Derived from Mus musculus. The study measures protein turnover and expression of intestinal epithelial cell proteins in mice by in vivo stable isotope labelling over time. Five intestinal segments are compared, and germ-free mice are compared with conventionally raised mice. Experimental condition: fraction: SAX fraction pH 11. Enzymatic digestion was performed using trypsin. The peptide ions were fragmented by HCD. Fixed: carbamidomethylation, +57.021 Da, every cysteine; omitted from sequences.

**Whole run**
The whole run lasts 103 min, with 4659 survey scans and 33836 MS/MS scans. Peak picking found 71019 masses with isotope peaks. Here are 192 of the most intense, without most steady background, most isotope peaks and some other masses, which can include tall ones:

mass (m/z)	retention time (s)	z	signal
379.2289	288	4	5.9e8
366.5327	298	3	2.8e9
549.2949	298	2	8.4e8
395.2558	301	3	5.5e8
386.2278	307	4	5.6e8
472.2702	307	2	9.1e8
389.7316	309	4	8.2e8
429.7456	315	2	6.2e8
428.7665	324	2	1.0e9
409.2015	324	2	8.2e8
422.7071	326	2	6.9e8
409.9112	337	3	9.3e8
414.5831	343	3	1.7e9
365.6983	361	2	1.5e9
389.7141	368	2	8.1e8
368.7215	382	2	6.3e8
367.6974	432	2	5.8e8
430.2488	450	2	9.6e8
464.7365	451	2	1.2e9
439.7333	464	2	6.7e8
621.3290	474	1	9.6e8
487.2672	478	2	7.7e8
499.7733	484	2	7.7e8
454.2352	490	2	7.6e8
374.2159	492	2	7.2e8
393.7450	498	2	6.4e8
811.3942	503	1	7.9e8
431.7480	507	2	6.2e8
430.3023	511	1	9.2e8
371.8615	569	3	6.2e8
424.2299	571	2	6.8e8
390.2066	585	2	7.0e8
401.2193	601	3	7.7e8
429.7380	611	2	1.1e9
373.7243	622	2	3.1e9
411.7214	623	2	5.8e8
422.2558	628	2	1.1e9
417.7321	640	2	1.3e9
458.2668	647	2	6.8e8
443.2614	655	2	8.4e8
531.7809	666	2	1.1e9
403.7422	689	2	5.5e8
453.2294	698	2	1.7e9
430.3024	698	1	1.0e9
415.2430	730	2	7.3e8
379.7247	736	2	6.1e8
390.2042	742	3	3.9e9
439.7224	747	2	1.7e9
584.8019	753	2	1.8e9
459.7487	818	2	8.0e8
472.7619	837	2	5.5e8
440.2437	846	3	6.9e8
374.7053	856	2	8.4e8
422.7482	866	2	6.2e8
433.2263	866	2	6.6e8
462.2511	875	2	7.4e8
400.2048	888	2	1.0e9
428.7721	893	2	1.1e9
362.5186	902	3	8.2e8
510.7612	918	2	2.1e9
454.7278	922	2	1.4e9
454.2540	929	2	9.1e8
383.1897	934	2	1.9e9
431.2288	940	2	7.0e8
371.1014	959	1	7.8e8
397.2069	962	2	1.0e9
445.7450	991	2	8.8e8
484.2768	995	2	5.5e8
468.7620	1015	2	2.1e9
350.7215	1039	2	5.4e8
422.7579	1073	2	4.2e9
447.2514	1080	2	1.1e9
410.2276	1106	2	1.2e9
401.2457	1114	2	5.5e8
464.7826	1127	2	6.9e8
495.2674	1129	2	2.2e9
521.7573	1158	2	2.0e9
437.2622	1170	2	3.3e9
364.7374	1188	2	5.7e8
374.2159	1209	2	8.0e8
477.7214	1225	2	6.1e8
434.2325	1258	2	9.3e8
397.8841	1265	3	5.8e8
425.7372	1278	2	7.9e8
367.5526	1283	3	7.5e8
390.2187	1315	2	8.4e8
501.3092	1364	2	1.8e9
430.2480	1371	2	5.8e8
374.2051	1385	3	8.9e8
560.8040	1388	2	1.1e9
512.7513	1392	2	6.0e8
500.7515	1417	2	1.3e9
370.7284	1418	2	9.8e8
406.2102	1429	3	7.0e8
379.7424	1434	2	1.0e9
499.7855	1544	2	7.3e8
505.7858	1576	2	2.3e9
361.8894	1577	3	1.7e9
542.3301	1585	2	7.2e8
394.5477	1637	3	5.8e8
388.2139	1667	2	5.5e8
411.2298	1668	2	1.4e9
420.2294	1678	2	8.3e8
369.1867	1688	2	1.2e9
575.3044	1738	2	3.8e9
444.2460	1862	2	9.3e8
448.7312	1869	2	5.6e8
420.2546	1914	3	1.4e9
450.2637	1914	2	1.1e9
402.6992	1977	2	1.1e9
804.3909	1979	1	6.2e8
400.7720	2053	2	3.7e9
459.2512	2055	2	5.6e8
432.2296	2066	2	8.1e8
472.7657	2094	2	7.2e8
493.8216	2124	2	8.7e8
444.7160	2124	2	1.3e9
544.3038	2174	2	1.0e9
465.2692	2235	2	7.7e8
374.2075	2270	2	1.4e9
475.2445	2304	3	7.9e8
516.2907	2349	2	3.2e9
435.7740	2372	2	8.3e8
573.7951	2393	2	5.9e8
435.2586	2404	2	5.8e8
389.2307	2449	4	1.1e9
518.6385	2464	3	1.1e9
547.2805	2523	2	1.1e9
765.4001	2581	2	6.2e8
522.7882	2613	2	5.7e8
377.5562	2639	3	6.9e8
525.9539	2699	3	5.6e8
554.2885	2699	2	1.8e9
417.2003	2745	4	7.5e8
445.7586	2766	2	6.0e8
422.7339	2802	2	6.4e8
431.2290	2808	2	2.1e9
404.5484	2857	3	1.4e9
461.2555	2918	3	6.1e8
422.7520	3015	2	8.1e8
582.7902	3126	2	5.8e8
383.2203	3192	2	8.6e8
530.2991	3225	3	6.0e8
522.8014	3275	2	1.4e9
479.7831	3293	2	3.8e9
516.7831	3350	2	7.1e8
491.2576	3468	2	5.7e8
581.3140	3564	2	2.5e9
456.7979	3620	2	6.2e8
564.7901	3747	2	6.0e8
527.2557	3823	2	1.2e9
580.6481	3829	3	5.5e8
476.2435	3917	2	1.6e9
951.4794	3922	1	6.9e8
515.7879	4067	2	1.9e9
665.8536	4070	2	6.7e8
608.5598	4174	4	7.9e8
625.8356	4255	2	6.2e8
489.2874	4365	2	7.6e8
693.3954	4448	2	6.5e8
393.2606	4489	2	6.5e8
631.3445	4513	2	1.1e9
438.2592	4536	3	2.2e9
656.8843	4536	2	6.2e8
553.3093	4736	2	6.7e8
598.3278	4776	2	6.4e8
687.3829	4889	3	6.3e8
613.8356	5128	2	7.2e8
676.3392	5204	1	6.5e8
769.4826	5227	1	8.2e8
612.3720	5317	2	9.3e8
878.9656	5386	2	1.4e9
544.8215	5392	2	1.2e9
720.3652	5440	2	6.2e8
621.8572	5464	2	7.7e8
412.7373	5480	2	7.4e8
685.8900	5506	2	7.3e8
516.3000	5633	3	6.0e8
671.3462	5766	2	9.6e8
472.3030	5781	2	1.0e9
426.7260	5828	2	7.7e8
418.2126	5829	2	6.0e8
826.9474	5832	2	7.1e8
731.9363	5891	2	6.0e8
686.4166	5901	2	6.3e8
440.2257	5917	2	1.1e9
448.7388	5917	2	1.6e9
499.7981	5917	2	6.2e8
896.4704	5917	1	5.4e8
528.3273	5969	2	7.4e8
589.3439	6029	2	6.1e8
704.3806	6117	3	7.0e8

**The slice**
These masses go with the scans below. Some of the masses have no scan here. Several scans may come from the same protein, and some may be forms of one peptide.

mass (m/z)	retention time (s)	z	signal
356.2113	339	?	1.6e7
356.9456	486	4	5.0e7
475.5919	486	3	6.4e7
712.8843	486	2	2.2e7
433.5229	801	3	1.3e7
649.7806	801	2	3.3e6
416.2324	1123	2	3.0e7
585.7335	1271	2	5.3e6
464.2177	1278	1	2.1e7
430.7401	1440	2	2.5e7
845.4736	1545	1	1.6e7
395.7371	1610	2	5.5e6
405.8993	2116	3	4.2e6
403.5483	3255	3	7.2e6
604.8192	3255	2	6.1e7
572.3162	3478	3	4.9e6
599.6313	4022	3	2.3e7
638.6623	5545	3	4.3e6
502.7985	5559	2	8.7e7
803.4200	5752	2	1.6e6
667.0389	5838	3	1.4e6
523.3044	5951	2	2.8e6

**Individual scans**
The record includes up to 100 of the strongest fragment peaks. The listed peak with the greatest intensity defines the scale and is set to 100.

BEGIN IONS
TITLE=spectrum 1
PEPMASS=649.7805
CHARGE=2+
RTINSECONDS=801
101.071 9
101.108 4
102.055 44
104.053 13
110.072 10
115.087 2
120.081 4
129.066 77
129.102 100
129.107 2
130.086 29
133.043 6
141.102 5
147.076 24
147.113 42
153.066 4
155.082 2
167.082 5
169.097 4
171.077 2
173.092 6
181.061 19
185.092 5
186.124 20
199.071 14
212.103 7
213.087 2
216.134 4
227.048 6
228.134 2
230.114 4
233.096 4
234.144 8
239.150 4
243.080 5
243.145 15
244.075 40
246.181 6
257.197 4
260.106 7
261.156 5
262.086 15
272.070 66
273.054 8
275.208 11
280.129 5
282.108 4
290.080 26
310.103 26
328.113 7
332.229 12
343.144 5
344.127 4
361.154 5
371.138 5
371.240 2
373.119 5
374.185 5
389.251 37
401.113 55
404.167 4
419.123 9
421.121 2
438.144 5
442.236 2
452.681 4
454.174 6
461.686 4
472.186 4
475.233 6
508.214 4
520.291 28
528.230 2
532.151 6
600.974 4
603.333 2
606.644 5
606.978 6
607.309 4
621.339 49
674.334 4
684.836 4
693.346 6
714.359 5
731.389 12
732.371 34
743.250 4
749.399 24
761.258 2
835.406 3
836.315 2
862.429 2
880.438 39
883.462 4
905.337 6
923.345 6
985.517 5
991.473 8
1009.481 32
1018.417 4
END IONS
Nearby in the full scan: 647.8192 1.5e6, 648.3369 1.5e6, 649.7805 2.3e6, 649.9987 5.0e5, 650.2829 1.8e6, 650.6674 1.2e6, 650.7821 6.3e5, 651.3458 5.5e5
Interpreted peaks: 147.113 y1 +K, 275.208 y2 +K, 332.229 y3 +G, 389.251 y4 +G, 520.291 y5 +M, 621.339 y6 +T, 749.399 y7 +Q, 880.438 y8 +M, 1009.481 y9 +E, 290.080 b2 +EC, 419.123 b3 +E, 129.102 y1-H2O, 130.086 y1-NH3, 257.197 y2-H2O, 371.240 y4-H2O, 603.333 y6-H2O, 731.389 y7-H2O, 732.371 y7-NH3, 862.429 y8-H2O, 991.473 y9-H2O, 272.070 b2-H2O, 401.113 b3-H2O, 532.151 b4-H2O, 761.258 b6-H2O, 102.055 a1, 262.086 a2, 186.124 internal GK, 212.103 internal QT-H2O, 230.114 internal QT, 233.096 internal TM, 243.145 internal GGK, 260.106 internal MQ, 343.144 internal MQT-H2O, 361.154 internal MQT, 374.185 internal MGGK, 421.121 internal CEM, 101.071 immonium Q, 101.108 immonium K, 104.053 immonium M, 133.043 immonium C(cam)
Peptide: ECEMQTMGGKK
P(correct): 0.99

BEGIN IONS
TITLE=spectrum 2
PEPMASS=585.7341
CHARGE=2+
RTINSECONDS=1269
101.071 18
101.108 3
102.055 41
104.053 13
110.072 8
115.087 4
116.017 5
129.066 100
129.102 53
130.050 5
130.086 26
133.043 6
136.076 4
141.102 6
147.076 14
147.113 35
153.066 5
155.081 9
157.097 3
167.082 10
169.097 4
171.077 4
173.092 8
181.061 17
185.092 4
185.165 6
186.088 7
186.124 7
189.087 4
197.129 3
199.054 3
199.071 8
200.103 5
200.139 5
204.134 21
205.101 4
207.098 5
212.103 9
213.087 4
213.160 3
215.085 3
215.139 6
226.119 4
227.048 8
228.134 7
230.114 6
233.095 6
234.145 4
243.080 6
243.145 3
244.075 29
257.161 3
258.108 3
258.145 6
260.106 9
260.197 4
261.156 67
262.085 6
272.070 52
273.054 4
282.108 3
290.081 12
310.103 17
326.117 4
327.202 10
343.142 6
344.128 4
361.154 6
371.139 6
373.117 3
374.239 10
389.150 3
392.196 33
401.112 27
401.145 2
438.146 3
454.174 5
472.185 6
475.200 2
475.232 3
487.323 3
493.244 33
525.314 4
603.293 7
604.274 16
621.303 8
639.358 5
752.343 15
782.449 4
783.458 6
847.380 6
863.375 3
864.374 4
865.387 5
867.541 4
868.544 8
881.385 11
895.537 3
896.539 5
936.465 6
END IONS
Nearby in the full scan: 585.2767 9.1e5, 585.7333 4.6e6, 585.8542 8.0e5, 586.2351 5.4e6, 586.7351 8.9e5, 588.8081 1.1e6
Against scan 1, the neutral mass is about 128.09 Da lighter. Shared peaks include that scan's b2 and y1. Moved by the same mass: scan 1's y3 to 204.134 (y2 here), y4 to 261.156 (y3 here), y5 to 392.196 (y4 here), y6 to 493.244 (y5 here), y7 to 621.303 (y6 here).
Interpreted peaks: 147.113 y1 +K, 204.134 y2 +G, 261.156 y3 +G, 392.196 y4 +M, 493.244 y5 +T, 621.303 y6 +Q, 752.343 y7 +M, 881.385 y8 +E, 290.081 b2 +EC, 129.102 y1-H2O, 130.086 y1-NH3, 186.124 y2-H2O, 243.145 y3-H2O, 475.232 y5-H2O, 603.293 y6-H2O, 604.274 y6-NH3, 863.375 y8-H2O, 272.070 b2-H2O, 401.112 b3-H2O, 102.055 a1, 262.085 a2, 205.101 internal TM-CO, 212.103 internal QT-H2O, 215.085 internal TM-H2O, 230.114 internal QT, 233.095 internal TM, 260.106 internal MQ, 343.142 internal MQT-H2O, 361.154 internal MQT, 371.139 internal EMQ-H2O, 389.150 internal EMQ, 101.071 immonium Q, 101.108 immonium K, 104.053 immonium M, 133.043 immonium C(cam)
Peptide: ECEMQTMGGK
P(correct): 0.99

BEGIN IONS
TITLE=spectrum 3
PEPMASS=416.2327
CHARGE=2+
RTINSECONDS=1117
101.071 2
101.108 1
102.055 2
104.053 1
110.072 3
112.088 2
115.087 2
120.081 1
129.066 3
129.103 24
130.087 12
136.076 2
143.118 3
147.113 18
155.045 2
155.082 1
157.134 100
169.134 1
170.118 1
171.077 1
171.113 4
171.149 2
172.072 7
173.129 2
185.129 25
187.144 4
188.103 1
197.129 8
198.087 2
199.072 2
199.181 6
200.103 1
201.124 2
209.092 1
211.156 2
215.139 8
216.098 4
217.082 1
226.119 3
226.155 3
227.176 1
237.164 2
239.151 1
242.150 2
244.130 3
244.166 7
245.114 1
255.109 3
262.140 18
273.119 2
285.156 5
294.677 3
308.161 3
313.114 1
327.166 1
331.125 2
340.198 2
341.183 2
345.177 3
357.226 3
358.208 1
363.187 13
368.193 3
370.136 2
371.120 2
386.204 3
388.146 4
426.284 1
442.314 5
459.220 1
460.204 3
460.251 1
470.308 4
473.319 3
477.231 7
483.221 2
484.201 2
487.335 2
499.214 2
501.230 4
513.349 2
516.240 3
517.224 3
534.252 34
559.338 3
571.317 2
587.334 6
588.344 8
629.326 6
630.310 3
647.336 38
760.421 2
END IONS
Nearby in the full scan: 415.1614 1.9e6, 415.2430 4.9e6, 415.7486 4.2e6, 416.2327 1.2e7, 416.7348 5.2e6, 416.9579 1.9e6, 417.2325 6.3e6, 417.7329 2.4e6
Interpreted peaks: 147.113 y1 +K, 262.140 y2 +D, 363.187 y3 +T, 477.231 y4 +N, 534.252 y5 +G, 647.336 y6 +L, 760.421 y7 +L, 185.129 b2 +AL, 129.103 y1-H2O, 130.087 y1-NH3, 244.130 y2-H2O, 245.114 y2-NH3, 345.177 y3-H2O, 459.220 y4-H2O, 460.204 y4-NH3, 516.240 y5-H2O, 517.224 y5-NH3, 629.326 y6-H2O, 630.310 y6-NH3, 157.134 a2, 143.118 internal LG-CO, 171.113 internal LG, 172.072 internal GN, 188.103 internal NT-CO, 198.087 internal NT-H2O, 199.072 internal TD-H2O, 199.181 internal LL-CO, 216.098 internal NT, 217.082 internal TD, 227.176 internal LL, 255.109 internal GNT-H2O, 273.119 internal GNT, 285.156 internal LGN, 313.114 internal NTD-H2O, 331.125 internal NTD, 386.204 internal LGNT, 388.146 internal GNTD, 101.108 immonium K
Peptide: ALLGNTDK
P(correct): 0.99

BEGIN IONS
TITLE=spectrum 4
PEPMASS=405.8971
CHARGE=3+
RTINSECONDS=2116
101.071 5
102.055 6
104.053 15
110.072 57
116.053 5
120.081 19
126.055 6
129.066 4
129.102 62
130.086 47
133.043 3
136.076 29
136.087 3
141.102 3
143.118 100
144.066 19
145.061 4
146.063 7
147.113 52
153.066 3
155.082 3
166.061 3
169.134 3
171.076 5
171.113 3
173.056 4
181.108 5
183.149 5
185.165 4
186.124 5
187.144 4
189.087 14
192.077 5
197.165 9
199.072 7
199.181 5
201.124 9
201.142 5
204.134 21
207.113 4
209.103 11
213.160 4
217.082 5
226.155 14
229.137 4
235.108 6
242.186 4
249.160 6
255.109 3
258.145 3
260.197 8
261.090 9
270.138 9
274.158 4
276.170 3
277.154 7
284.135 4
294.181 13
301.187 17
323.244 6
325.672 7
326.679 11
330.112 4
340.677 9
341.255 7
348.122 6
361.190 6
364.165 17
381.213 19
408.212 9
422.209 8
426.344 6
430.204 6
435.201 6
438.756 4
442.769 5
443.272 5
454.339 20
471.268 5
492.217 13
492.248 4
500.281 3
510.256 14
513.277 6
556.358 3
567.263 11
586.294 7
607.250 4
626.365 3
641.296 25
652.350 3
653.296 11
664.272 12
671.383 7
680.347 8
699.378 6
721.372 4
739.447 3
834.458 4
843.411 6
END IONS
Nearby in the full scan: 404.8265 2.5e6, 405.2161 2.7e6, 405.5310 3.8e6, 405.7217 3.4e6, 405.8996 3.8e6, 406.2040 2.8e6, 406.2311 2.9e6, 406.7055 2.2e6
Interpreted peaks: 147.113 y1 +K, 260.197 y2 +I, 187.144 y3^2 +L, 145.061 b2 +SG, 430.204 b4 +ER, 567.263 b5 +H, 284.135 b5^2, 680.347 b6 +L, 340.677 b6^2, 843.411 b7 +Y, 422.209 b7^2, 129.102 y1-H2O, 130.086 y1-NH3, 242.186 y2-H2O, 652.350 a6, 102.055 immonium E, 110.072 immonium H, 136.076 immonium Y
Peptide: SGERHLYLIK
P(correct): 0.90

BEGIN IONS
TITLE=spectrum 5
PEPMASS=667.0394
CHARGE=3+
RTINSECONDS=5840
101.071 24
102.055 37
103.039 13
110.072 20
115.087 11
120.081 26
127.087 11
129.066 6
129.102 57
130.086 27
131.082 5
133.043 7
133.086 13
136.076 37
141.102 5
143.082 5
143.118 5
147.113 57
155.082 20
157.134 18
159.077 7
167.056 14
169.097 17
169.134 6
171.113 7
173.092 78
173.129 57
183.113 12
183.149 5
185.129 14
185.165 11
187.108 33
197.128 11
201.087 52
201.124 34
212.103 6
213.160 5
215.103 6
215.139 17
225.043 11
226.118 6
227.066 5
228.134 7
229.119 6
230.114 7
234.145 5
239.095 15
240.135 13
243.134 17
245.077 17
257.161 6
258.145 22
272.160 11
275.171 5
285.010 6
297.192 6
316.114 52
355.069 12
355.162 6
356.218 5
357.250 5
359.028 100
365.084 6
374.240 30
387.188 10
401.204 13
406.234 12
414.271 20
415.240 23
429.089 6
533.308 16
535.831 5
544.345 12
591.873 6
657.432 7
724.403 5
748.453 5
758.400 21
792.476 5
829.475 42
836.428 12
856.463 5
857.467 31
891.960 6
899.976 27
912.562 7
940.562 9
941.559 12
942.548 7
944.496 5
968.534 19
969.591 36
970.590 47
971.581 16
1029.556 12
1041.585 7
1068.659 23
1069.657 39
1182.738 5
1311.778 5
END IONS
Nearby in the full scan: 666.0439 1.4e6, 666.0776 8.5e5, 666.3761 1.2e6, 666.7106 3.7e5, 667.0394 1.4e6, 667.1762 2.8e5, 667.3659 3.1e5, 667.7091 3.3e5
Interpreted peaks: 147.113 y1 +K, 275.171 y2 +Q, 374.240 y3 +V, 544.345 y5 +GI, 657.432 y6 +L, 829.475 y8 +GD, 415.240 y8^2, 1029.556 y10 +AE, 129.066 b2 +AG, 230.114 b3 +T, 758.400 b7, 857.467 b8 +V, 1041.585 b10 +IA, 129.102 y1-H2O, 130.086 y1-NH3, 257.161 y2-H2O, 258.145 y2-NH3, 406.234 y8-H2O^2, 212.103 b3-H2O, 101.071 a2, 272.160 internal GTI, 102.055 immonium E, 133.043 immonium C(cam)
Peptide: AGTIVRCVIAEGDLGIVQK
P(correct): 0.99

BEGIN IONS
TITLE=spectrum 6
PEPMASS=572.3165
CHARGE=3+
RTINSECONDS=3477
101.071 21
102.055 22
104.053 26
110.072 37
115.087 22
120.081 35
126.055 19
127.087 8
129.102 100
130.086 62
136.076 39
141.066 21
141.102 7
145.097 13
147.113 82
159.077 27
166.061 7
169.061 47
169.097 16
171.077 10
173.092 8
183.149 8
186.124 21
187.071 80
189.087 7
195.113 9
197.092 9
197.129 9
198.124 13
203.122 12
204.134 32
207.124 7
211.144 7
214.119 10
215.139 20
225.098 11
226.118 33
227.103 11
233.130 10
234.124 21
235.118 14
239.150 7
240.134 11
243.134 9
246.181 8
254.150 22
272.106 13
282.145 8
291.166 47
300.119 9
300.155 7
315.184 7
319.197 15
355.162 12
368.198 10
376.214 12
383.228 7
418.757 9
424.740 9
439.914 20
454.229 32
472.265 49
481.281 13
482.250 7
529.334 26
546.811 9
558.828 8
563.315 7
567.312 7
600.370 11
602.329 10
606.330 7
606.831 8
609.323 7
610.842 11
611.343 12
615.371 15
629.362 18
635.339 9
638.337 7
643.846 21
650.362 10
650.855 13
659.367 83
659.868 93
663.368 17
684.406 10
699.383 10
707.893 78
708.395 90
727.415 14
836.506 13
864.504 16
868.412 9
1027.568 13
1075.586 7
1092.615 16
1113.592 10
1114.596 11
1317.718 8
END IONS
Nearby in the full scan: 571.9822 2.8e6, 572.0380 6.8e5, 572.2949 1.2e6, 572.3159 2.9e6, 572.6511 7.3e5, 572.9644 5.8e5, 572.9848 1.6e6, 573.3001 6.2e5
Interpreted peaks: none
Peptide: not identified
Part of the spectrum fits: EGIPPQQQRLIYSGK, 3+, precursor 571.98. Ions: 147.113 y1, 187.071 b2, 204.134 y2, 291.166 y3, 300.155 b3, 454.229 y4, 567.312 y5, 1092.615 y9

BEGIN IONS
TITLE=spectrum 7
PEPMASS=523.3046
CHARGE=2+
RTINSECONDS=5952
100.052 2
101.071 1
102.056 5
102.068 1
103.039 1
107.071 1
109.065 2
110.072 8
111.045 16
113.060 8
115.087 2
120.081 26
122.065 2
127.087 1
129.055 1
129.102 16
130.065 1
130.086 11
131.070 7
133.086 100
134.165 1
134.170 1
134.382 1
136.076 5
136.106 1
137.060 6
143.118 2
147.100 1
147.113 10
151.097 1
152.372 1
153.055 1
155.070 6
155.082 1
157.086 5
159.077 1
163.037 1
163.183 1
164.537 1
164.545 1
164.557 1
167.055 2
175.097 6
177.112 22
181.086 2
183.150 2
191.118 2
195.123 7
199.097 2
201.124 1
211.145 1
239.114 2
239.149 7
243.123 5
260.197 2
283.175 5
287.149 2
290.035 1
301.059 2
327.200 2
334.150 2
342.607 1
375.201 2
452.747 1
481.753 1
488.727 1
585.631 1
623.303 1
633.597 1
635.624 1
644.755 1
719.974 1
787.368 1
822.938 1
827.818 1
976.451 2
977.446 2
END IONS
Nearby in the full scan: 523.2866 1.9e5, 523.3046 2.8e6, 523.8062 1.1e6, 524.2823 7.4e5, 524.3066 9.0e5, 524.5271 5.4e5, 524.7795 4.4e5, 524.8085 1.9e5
Interpreted peaks: none
Peptide: no peptide assigned

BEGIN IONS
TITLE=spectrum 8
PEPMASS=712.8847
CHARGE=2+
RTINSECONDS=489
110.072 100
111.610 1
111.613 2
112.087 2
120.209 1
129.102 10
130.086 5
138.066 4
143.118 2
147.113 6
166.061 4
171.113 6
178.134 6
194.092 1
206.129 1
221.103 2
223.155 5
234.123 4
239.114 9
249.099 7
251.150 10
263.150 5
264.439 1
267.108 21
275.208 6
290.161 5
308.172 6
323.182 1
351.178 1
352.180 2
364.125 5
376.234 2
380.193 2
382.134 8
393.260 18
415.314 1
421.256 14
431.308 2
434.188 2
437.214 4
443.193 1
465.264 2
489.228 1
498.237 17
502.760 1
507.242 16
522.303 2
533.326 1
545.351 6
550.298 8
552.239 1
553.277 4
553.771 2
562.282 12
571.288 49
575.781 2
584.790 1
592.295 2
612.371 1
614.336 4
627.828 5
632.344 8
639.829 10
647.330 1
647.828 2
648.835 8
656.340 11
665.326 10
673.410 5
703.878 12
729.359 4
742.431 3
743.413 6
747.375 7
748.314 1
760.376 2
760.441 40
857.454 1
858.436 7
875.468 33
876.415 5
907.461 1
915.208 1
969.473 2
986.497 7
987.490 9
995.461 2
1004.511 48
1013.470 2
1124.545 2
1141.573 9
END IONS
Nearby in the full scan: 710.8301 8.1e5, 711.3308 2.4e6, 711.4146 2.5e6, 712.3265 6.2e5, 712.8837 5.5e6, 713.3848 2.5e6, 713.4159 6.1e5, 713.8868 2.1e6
Interpreted peaks: 147.113 y1 +K, 275.208 y2 +K, 431.308 y3 +R, 545.351 y4 +N, 673.410 y5 +Q, 760.441 y6 +S, 875.468 y7 +D, 1004.511 y8 +E, 502.760 y8^2, 1141.573 y9 +H, 571.288 y9^2, 627.828 y10^2 +I, 656.340 y11^2 +G, 171.113 b2 +LG, 421.256 b4 +IH, 550.298 b5 +E, 665.326 b6 +D, 575.781 b10^2, 639.829 b11^2 +K, 129.102 y1-H2O, 130.086 y1-NH3, 742.431 y6-H2O, 743.413 y6-NH3, 857.454 y7-H2O, 858.436 y7-NH3, 986.497 y8-H2O, 987.490 y8-NH3, 1124.545 y9-NH3, 562.282 y9-H2O^2, 647.330 y11-H2O^2, 647.828 y11-NH3^2, 143.118 a2, 393.260 a4, 522.303 a5, 703.878 prec-H2O^2, 223.155 internal IH-CO, 239.114 internal HE-CO, 249.099 internal HE-H2O, 251.150 internal IH, 267.108 internal HE, 308.172 internal GIH, 364.125 internal HED-H2O, 380.193 internal IHE, 382.134 internal HED, 437.214 internal GIHE, 110.072 immonium H, 112.087 immonium R-NH3
Peptide: LGIHEDSQNRKK
P(correct): 0.99

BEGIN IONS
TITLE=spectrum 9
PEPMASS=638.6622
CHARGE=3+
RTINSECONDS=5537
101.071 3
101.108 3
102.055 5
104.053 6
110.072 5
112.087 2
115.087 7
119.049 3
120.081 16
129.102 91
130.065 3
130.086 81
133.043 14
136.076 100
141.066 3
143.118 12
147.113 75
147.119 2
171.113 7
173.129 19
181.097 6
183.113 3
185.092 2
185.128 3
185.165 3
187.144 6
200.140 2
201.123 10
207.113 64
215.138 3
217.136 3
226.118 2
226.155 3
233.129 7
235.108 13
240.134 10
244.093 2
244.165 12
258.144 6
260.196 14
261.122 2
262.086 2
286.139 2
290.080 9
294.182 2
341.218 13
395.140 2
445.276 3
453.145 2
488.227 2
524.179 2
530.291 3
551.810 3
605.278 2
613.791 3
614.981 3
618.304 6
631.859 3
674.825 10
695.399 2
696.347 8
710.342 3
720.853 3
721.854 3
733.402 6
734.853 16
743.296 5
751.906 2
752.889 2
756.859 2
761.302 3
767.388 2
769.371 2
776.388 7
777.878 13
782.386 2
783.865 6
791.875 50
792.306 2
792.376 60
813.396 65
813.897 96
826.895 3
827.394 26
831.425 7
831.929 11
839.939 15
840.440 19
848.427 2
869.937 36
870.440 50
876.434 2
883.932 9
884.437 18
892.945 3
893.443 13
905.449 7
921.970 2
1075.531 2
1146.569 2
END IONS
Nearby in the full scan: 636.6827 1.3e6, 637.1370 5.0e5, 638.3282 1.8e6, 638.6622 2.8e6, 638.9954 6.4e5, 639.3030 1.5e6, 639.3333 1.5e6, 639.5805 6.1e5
Interpreted peaks: 147.113 y1 +K, 260.196 y2 +L, 445.276 y4 +NA, 695.399 y11^2, 839.939 y13^2 +CE, 235.108 b2 +AY, 395.140 b3 +C, 524.179 b4 +E, 613.791 b9^2, 734.853 b11^2 +IE, 791.875 b12^2 +N, 827.394 b13^2 +A, 883.932 b14^2 +L, 129.102 y1-H2O, 130.086 y1-NH3, 831.425 y13-NH3^2, 605.278 b9-NH3^2, 207.113 a2, 453.145 internal YCE, 101.108 immonium K, 102.055 immonium E, 112.087 immonium R-NH3, 133.043 immonium C(cam), 136.076 immonium Y, 792.376 b12^2+i, 831.929 y13-NH3^2+i, 840.440 y13^2+i, 884.437 b14^2+i
Peptide: AYCEYRLNRIENALK picked at isotope +1
P(correct): 0.99

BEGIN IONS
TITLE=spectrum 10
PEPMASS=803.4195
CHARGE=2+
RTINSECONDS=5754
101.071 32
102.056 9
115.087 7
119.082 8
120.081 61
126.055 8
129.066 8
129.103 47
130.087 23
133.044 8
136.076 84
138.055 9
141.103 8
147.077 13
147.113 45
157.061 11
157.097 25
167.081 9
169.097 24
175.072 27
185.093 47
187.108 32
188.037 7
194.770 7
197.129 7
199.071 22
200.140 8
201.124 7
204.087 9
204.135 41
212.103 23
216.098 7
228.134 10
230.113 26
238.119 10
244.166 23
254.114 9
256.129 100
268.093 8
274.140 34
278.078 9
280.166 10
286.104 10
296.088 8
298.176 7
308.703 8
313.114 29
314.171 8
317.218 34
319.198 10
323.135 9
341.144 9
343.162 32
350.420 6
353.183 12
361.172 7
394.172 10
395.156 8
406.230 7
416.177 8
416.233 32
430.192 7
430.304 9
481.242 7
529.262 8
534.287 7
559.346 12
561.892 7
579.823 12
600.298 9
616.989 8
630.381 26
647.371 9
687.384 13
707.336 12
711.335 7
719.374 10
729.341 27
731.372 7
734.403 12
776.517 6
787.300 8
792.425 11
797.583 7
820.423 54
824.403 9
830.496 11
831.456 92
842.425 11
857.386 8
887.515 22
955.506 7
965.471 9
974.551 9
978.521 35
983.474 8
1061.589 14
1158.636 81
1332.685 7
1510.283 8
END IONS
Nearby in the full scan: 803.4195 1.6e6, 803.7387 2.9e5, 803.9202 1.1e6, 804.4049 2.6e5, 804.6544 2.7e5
Interpreted peaks: 147.113 y1 +K, 204.135 y2 +G, 317.218 y3 +L, 430.304 y4 +L, 559.346 y5 +E, 630.381 y6 +A, 830.496 y8 +SL, 887.515 y9 +G, 974.551 y10 +S, 1061.589 y11 +S, 1158.636 y12 +P, 579.823 y12^2, 175.072 b2 +SS, 274.140 b3 +V, 361.172 b4 +S, 129.103 y1-H2O, 130.087 y1-NH3, 187.108 y2-NH3, 157.061 b2-H2O, 256.129 b3-H2O, 343.162 b4-H2O, 430.192 b5-H2O, 147.077 a2, 314.171 internal LAE, 416.177 internal PSSGS, 529.262 internal PSSGSL, 102.056 immonium E
Peptide: SSVSSPSSGSLAELLGK
P(correct): 0.99

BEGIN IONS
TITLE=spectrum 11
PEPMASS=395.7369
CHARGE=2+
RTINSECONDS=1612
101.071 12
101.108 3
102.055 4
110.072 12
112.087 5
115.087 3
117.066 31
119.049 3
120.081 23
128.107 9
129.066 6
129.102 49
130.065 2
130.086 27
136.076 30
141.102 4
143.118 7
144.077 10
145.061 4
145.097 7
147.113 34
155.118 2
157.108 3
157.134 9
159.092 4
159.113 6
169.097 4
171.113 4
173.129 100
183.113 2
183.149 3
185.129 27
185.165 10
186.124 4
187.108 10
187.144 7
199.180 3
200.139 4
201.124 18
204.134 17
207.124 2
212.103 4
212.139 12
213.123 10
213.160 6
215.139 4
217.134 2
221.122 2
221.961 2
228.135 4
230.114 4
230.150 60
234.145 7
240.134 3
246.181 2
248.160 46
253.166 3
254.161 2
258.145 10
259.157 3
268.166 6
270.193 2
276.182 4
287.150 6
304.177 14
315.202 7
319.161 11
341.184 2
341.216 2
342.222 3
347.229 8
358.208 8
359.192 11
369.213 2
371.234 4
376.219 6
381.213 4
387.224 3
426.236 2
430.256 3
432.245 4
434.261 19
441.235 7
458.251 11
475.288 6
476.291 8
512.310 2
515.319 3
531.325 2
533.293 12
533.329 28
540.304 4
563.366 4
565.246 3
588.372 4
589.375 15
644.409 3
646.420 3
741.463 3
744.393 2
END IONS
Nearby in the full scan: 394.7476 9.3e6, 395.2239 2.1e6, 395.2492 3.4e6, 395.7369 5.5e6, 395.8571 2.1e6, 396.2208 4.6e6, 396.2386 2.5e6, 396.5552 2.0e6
Interpreted peaks: 147.113 y1 +K, 248.160 y2 +T, 347.229 y3 +V, 434.261 y4 +S, 533.329 y5 +V, 646.420 y6 +L, 145.061 b1 +(carb)-T, 258.145 b2 +L, 129.102 y1-H2O, 130.086 y1-NH3, 515.319 y5-H2O, 240.134 b2-H2O, 426.236 b4-H2O, 117.066 a1, 230.150 a2, 387.224 prec-NH3^2, 101.108 immonium K
Peptide: (carb)-TLVSVTK
P(correct): 0.90

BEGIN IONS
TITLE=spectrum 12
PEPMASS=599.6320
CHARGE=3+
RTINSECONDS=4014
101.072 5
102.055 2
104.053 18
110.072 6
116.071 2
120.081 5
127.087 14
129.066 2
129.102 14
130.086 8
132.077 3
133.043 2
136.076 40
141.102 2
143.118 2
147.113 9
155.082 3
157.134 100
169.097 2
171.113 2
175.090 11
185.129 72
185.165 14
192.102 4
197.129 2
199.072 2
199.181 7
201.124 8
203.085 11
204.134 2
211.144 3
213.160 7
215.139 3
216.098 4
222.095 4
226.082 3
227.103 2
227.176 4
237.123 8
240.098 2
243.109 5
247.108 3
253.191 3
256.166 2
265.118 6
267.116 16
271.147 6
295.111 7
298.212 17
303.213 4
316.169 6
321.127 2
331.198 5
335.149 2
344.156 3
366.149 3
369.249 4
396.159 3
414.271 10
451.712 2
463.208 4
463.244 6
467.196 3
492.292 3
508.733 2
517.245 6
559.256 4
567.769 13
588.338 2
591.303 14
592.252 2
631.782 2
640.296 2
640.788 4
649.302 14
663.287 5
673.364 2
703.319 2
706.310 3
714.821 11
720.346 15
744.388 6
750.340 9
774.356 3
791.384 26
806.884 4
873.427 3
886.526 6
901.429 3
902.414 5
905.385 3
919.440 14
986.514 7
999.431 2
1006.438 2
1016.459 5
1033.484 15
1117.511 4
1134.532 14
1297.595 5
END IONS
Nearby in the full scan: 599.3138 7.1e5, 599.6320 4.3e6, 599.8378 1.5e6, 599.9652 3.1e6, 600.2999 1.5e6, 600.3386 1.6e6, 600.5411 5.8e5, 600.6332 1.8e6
Interpreted peaks: 147.113 y1 +K, 303.213 y2 +R, 463.244 y3 +C, 591.303 y4 +Q, 720.346 y5 +E, 791.384 y6 +A, 919.440 y7 +Q, 1033.484 y8 +N, 517.245 y8^2, 1134.532 y9 +T, 567.769 y9^2, 1297.595 y10 +Y, 649.302 y10^2, 714.821 y11^2 +M, 750.340 y12^2 +A, 806.884 y13^2 +L, 185.129 b2 +AL, 298.212 b3 +L, 369.249 b4 +A, 129.102 y1-H2O, 130.086 y1-NH3, 703.319 y5-NH3, 774.356 y6-NH3, 901.429 y7-H2O, 902.414 y7-NH3, 451.712 y7-NH3^2, 1016.459 y8-NH3, 508.733 y8-NH3^2, 1117.511 y9-NH3, 559.256 y9-NH3^2, 640.296 y10-H2O^2, 640.788 y10-NH3^2, 706.310 y11-NH3^2, 157.134 a2, 175.090 internal AM-CO, 199.181 internal LL-CO, 203.085 internal AM, 216.098 internal TN, 227.176 internal LL, 237.123 internal YT-CO, 243.109 internal NQ, 247.108 internal YT-H2O, 265.118 internal YT, 267.116 internal MY-CO, 295.111 internal MY, 316.169 internal LAM, 344.156 internal TNQ, 366.149 internal AMY, 396.159 internal MYT, 467.196 internal AMYT, 101.072 immonium Q, 102.055 immonium E, 104.053 immonium M, 133.043 immonium C(cam), 136.076 immonium Y
Peptide: ALLAMYTNQAEQCRK
P(correct): 0.99

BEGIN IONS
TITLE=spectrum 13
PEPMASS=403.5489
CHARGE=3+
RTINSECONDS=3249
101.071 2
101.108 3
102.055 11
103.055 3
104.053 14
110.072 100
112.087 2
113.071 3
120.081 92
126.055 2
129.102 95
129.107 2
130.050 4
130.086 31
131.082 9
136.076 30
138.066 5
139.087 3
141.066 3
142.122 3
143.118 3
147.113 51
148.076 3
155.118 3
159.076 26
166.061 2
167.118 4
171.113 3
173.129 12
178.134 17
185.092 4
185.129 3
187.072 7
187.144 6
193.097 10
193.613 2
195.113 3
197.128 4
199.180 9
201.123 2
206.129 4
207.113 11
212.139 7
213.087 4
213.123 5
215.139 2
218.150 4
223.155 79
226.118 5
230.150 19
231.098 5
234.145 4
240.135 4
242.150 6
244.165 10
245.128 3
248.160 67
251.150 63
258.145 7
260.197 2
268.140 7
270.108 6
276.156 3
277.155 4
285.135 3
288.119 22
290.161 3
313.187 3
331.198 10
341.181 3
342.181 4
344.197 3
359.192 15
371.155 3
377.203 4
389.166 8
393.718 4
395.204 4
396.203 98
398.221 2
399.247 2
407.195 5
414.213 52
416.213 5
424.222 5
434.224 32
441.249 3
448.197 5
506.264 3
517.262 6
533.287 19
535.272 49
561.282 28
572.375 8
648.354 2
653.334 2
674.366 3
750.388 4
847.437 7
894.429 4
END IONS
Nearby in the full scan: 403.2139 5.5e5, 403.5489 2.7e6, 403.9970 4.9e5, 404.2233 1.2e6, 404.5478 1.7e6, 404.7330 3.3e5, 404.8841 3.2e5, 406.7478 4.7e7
Interpreted peaks: 147.113 y1 +K, 248.160 y2 +T, 377.203 y3 +E, 434.224 y4 +G, 535.272 y5 +T, 268.140 y5^2, 648.354 y6 +I, 251.150 b2 +HI, 414.213 b3 +Y, 561.282 b4 +F, 674.366 b5 +I, 129.102 y1-H2O, 130.086 y1-NH3, 230.150 y2-H2O, 359.192 y3-H2O, 416.213 y4-H2O, 517.262 y5-H2O, 396.203 b3-H2O, 223.155 a2, 533.287 a4, 131.082 internal TG-CO, 141.066 internal TG-H2O, 159.076 internal TG, 187.072 internal GE, 187.144 internal IT-CO, 197.128 internal IT-H2O, 213.087 internal ET-H2O, 215.139 internal IT, 231.098 internal ET, 270.108 internal TGE-H2O, 277.155 internal IY, 288.119 internal TGE, 389.166 internal TGET, 424.222 internal IYF, 101.108 immonium K, 102.055 immonium E, 110.072 immonium H, 120.081 immonium F, 136.076 immonium Y
Peptide: HIYFITGETK
P(correct): 0.99

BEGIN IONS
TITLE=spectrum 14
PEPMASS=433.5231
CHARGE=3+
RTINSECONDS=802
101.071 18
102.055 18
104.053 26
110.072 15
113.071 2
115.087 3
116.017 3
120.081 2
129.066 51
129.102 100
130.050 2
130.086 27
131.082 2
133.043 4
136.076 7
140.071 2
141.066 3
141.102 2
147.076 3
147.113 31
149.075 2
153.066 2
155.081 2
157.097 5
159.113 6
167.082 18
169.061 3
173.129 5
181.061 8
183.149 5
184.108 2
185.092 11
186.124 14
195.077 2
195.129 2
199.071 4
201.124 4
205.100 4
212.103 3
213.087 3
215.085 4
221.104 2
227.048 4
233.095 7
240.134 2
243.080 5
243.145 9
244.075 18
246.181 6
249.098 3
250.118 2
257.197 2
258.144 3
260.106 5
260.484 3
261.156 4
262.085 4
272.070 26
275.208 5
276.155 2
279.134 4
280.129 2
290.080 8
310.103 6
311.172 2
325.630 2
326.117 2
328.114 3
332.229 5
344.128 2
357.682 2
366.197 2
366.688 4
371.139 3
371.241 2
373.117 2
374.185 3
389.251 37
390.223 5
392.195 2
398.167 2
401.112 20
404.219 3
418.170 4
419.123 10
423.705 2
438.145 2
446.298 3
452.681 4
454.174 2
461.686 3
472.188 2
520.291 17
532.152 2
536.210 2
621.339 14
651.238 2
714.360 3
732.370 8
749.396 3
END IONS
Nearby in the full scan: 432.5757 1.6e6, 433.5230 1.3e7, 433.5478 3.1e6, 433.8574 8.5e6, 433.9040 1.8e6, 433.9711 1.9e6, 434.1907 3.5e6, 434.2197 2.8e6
Same neutral mass as scan 1, in a different charge state and at about the same time. Recurring here: that scan's b3, y1, y2, y3, y4, y5, y6 and y7.
Interpreted peaks: 147.113 y1 +K, 275.208 y2 +K, 332.229 y3 +G, 389.251 y4 +G, 195.129 y4^2, 520.291 y5 +M, 621.339 y6 +T, 311.172 y6^2, 749.396 y7 +Q, 290.080 b2 +EC, 419.123 b3 +E, 129.102 y1-H2O, 130.086 y1-NH3, 257.197 y2-H2O, 371.241 y4-H2O, 732.370 y7-NH3, 366.197 y7-H2O^2, 366.688 y7-NH3^2, 272.070 b2-H2O, 401.112 b3-H2O, 532.152 b4-H2O, 102.055 a1, 262.085 a2, 243.145 internal GGK, 374.185 internal MGGK, 101.071 immonium Q, 104.053 immonium M, 133.043 immonium C(cam)
Peptide: ECEMQTMGGKK
P(correct): 0.99

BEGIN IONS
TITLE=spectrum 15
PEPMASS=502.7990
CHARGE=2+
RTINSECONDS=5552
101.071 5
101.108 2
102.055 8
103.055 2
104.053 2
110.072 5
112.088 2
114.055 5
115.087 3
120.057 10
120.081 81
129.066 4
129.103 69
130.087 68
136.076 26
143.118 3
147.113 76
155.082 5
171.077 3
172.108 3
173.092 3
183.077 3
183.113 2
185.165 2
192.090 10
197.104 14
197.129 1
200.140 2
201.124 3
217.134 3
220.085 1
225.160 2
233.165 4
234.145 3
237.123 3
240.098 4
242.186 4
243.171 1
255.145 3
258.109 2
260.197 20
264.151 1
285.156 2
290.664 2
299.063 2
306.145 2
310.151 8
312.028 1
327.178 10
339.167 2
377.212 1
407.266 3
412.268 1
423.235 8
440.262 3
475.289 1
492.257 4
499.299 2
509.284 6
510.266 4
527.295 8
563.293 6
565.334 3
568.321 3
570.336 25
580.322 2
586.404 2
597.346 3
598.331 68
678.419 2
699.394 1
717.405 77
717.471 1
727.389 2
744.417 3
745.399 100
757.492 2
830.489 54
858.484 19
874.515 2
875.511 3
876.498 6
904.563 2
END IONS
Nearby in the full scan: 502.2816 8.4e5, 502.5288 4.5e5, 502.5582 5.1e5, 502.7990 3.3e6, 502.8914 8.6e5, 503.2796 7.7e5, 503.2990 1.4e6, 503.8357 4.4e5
Interpreted peaks: 147.113 y1 +K, 260.197 y2 +L, 407.266 y3 +F, 565.334 y5 +SA, 678.419 y6 +I, 114.055 b1 +(ac)-A, 171.077 b2 +G, 327.178 b3 +R, 440.262 b4 +I, 527.295 b5 +S, 264.151 b5^2, 598.331 b6 +A, 745.399 b7 +F, 858.484 b8 +L, 129.103 y1-H2O, 130.087 y1-NH3, 242.186 y2-H2O, 243.171 y2-NH3, 874.515 y8-NH3, 310.151 b3-NH3, 423.235 b4-NH3, 509.284 b5-H2O, 510.266 b5-NH3, 255.145 b5-H2O^2, 580.322 b6-H2O, 290.664 b6-H2O^2, 727.389 b7-H2O, 412.268 a4, 499.299 a5, 570.336 a6, 717.405 a7, 830.489 a8, 183.113 internal IS-H2O, 201.124 internal IS, 306.145 internal SAF, 101.108 immonium K, 112.088 immonium R-NH3, 120.081 immonium F
Peptide: (ac)-AGRISAFLK
P(correct): 0.99

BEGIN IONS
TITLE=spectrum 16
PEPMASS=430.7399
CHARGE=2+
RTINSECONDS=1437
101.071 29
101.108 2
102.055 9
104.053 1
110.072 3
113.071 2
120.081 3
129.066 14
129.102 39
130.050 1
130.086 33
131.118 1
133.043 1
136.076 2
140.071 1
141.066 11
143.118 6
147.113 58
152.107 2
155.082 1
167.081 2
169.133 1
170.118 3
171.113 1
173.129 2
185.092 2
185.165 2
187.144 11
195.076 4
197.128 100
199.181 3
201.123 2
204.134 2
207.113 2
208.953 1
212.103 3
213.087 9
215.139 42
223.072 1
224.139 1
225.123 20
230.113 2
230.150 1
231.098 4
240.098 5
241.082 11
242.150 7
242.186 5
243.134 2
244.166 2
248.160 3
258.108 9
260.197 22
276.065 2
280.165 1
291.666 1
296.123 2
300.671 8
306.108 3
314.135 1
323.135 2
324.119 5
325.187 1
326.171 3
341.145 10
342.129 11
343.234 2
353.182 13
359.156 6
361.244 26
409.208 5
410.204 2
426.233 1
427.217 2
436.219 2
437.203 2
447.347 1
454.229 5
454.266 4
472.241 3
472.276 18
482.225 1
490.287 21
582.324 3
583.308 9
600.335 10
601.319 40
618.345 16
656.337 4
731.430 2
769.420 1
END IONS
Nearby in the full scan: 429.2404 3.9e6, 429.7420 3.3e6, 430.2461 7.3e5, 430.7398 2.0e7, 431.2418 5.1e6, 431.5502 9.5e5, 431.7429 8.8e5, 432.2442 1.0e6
Interpreted peaks: 147.113 y1 +K, 260.197 y2 +L, 361.244 y3 +T, 490.287 y4 +E, 618.345 y5 +Q, 731.430 y6 +L, 243.134 b2 +EL, 129.102 y1-H2O, 130.086 y1-NH3, 242.186 y2-H2O, 343.234 y3-H2O, 472.276 y4-H2O, 600.335 y5-H2O, 601.319 y5-NH3, 300.671 y5-H2O^2, 225.123 b2-H2O, 353.182 b3-H2O, 482.225 b4-H2O, 102.055 a1, 215.139 a2, 213.087 internal ET-H2O, 230.113 internal QE-CO, 231.098 internal ET, 240.098 internal QE-H2O, 242.150 internal LQ, 258.108 internal QE, 341.145 internal QET-H2O, 359.156 internal QET, 472.241 internal LQET, 101.071 immonium Q, 101.108 immonium K
Peptide: ELQETLK
P(correct): 0.50
Other candidates: ELQETIK (confidence 0.50)
I/L variants: identical fragment masses.

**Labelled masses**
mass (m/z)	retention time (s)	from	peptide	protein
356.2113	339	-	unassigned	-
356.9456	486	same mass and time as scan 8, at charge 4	LGIHEDSQNRKK	Hsp90aa1
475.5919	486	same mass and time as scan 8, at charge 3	LGIHEDSQNRKK	Hsp90aa1
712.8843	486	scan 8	LGIHEDSQNRKK	Hsp90aa1
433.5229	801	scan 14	ECEMQTMGGKK	Fabp6
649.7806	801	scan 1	ECEMQTMGGKK	Fabp6
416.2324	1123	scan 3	ALLGNTDK	Tbrg4
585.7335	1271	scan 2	ECEMQTMGGK	Fabp6
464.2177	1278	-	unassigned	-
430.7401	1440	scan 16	ELQETLK (I or L uncertain)	Tbrg4 (or a close relative)
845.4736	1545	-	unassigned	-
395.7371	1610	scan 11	(carb)-TLVSVTK	Hsp90aa1
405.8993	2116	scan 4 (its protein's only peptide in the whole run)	SGERHLYLIK	Gtf3c3 (rests on one peptide)
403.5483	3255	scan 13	HIYFITGETK	Hsp90aa1
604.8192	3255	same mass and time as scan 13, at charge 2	HIYFITGETK	Hsp90aa1
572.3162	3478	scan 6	unassigned	-
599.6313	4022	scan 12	ALLAMYTNQAEQCRK	Srp72
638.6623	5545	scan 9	AYCEYRLNRIENALK picked at isotope +1	Srp72
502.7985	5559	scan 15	(ac)-AGRISAFLK	Ndufa3
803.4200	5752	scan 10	SSVSSPSSGSLAELLGK	Tbrg4
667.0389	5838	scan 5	AGTIVRCVIAEGDLGIVQK	Bpnt1
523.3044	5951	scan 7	unassigned	-

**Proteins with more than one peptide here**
- Scans 1, 2 and 14: 2 peptides of Gastrotropin (Fabp6, P51162). These scans cover residues 69-79 of its 128 residues.
- Scans 3, 10 and 16: 3 peptides of FAST kinase domain-containing protein 4 (Tbrg4, Q91YM4). These scans cover residues 41-57 and 494-508 of its 630 residues. 1 of the peptides could also come from a close relative.
- Scans 8, 11 and 13: 3 peptides of Heat shock protein HSP 90-alpha (Hsp90aa1, P07901). These scans cover residues 448-459, 491-500 and 541-547 of its 733 residues.
- Scans 9 and 12: 2 peptides of Signal recognition particle subunit SRP72 (Srp72, F8VQC1). These scans cover residues 85-99 and 311-325 of its 671 residues.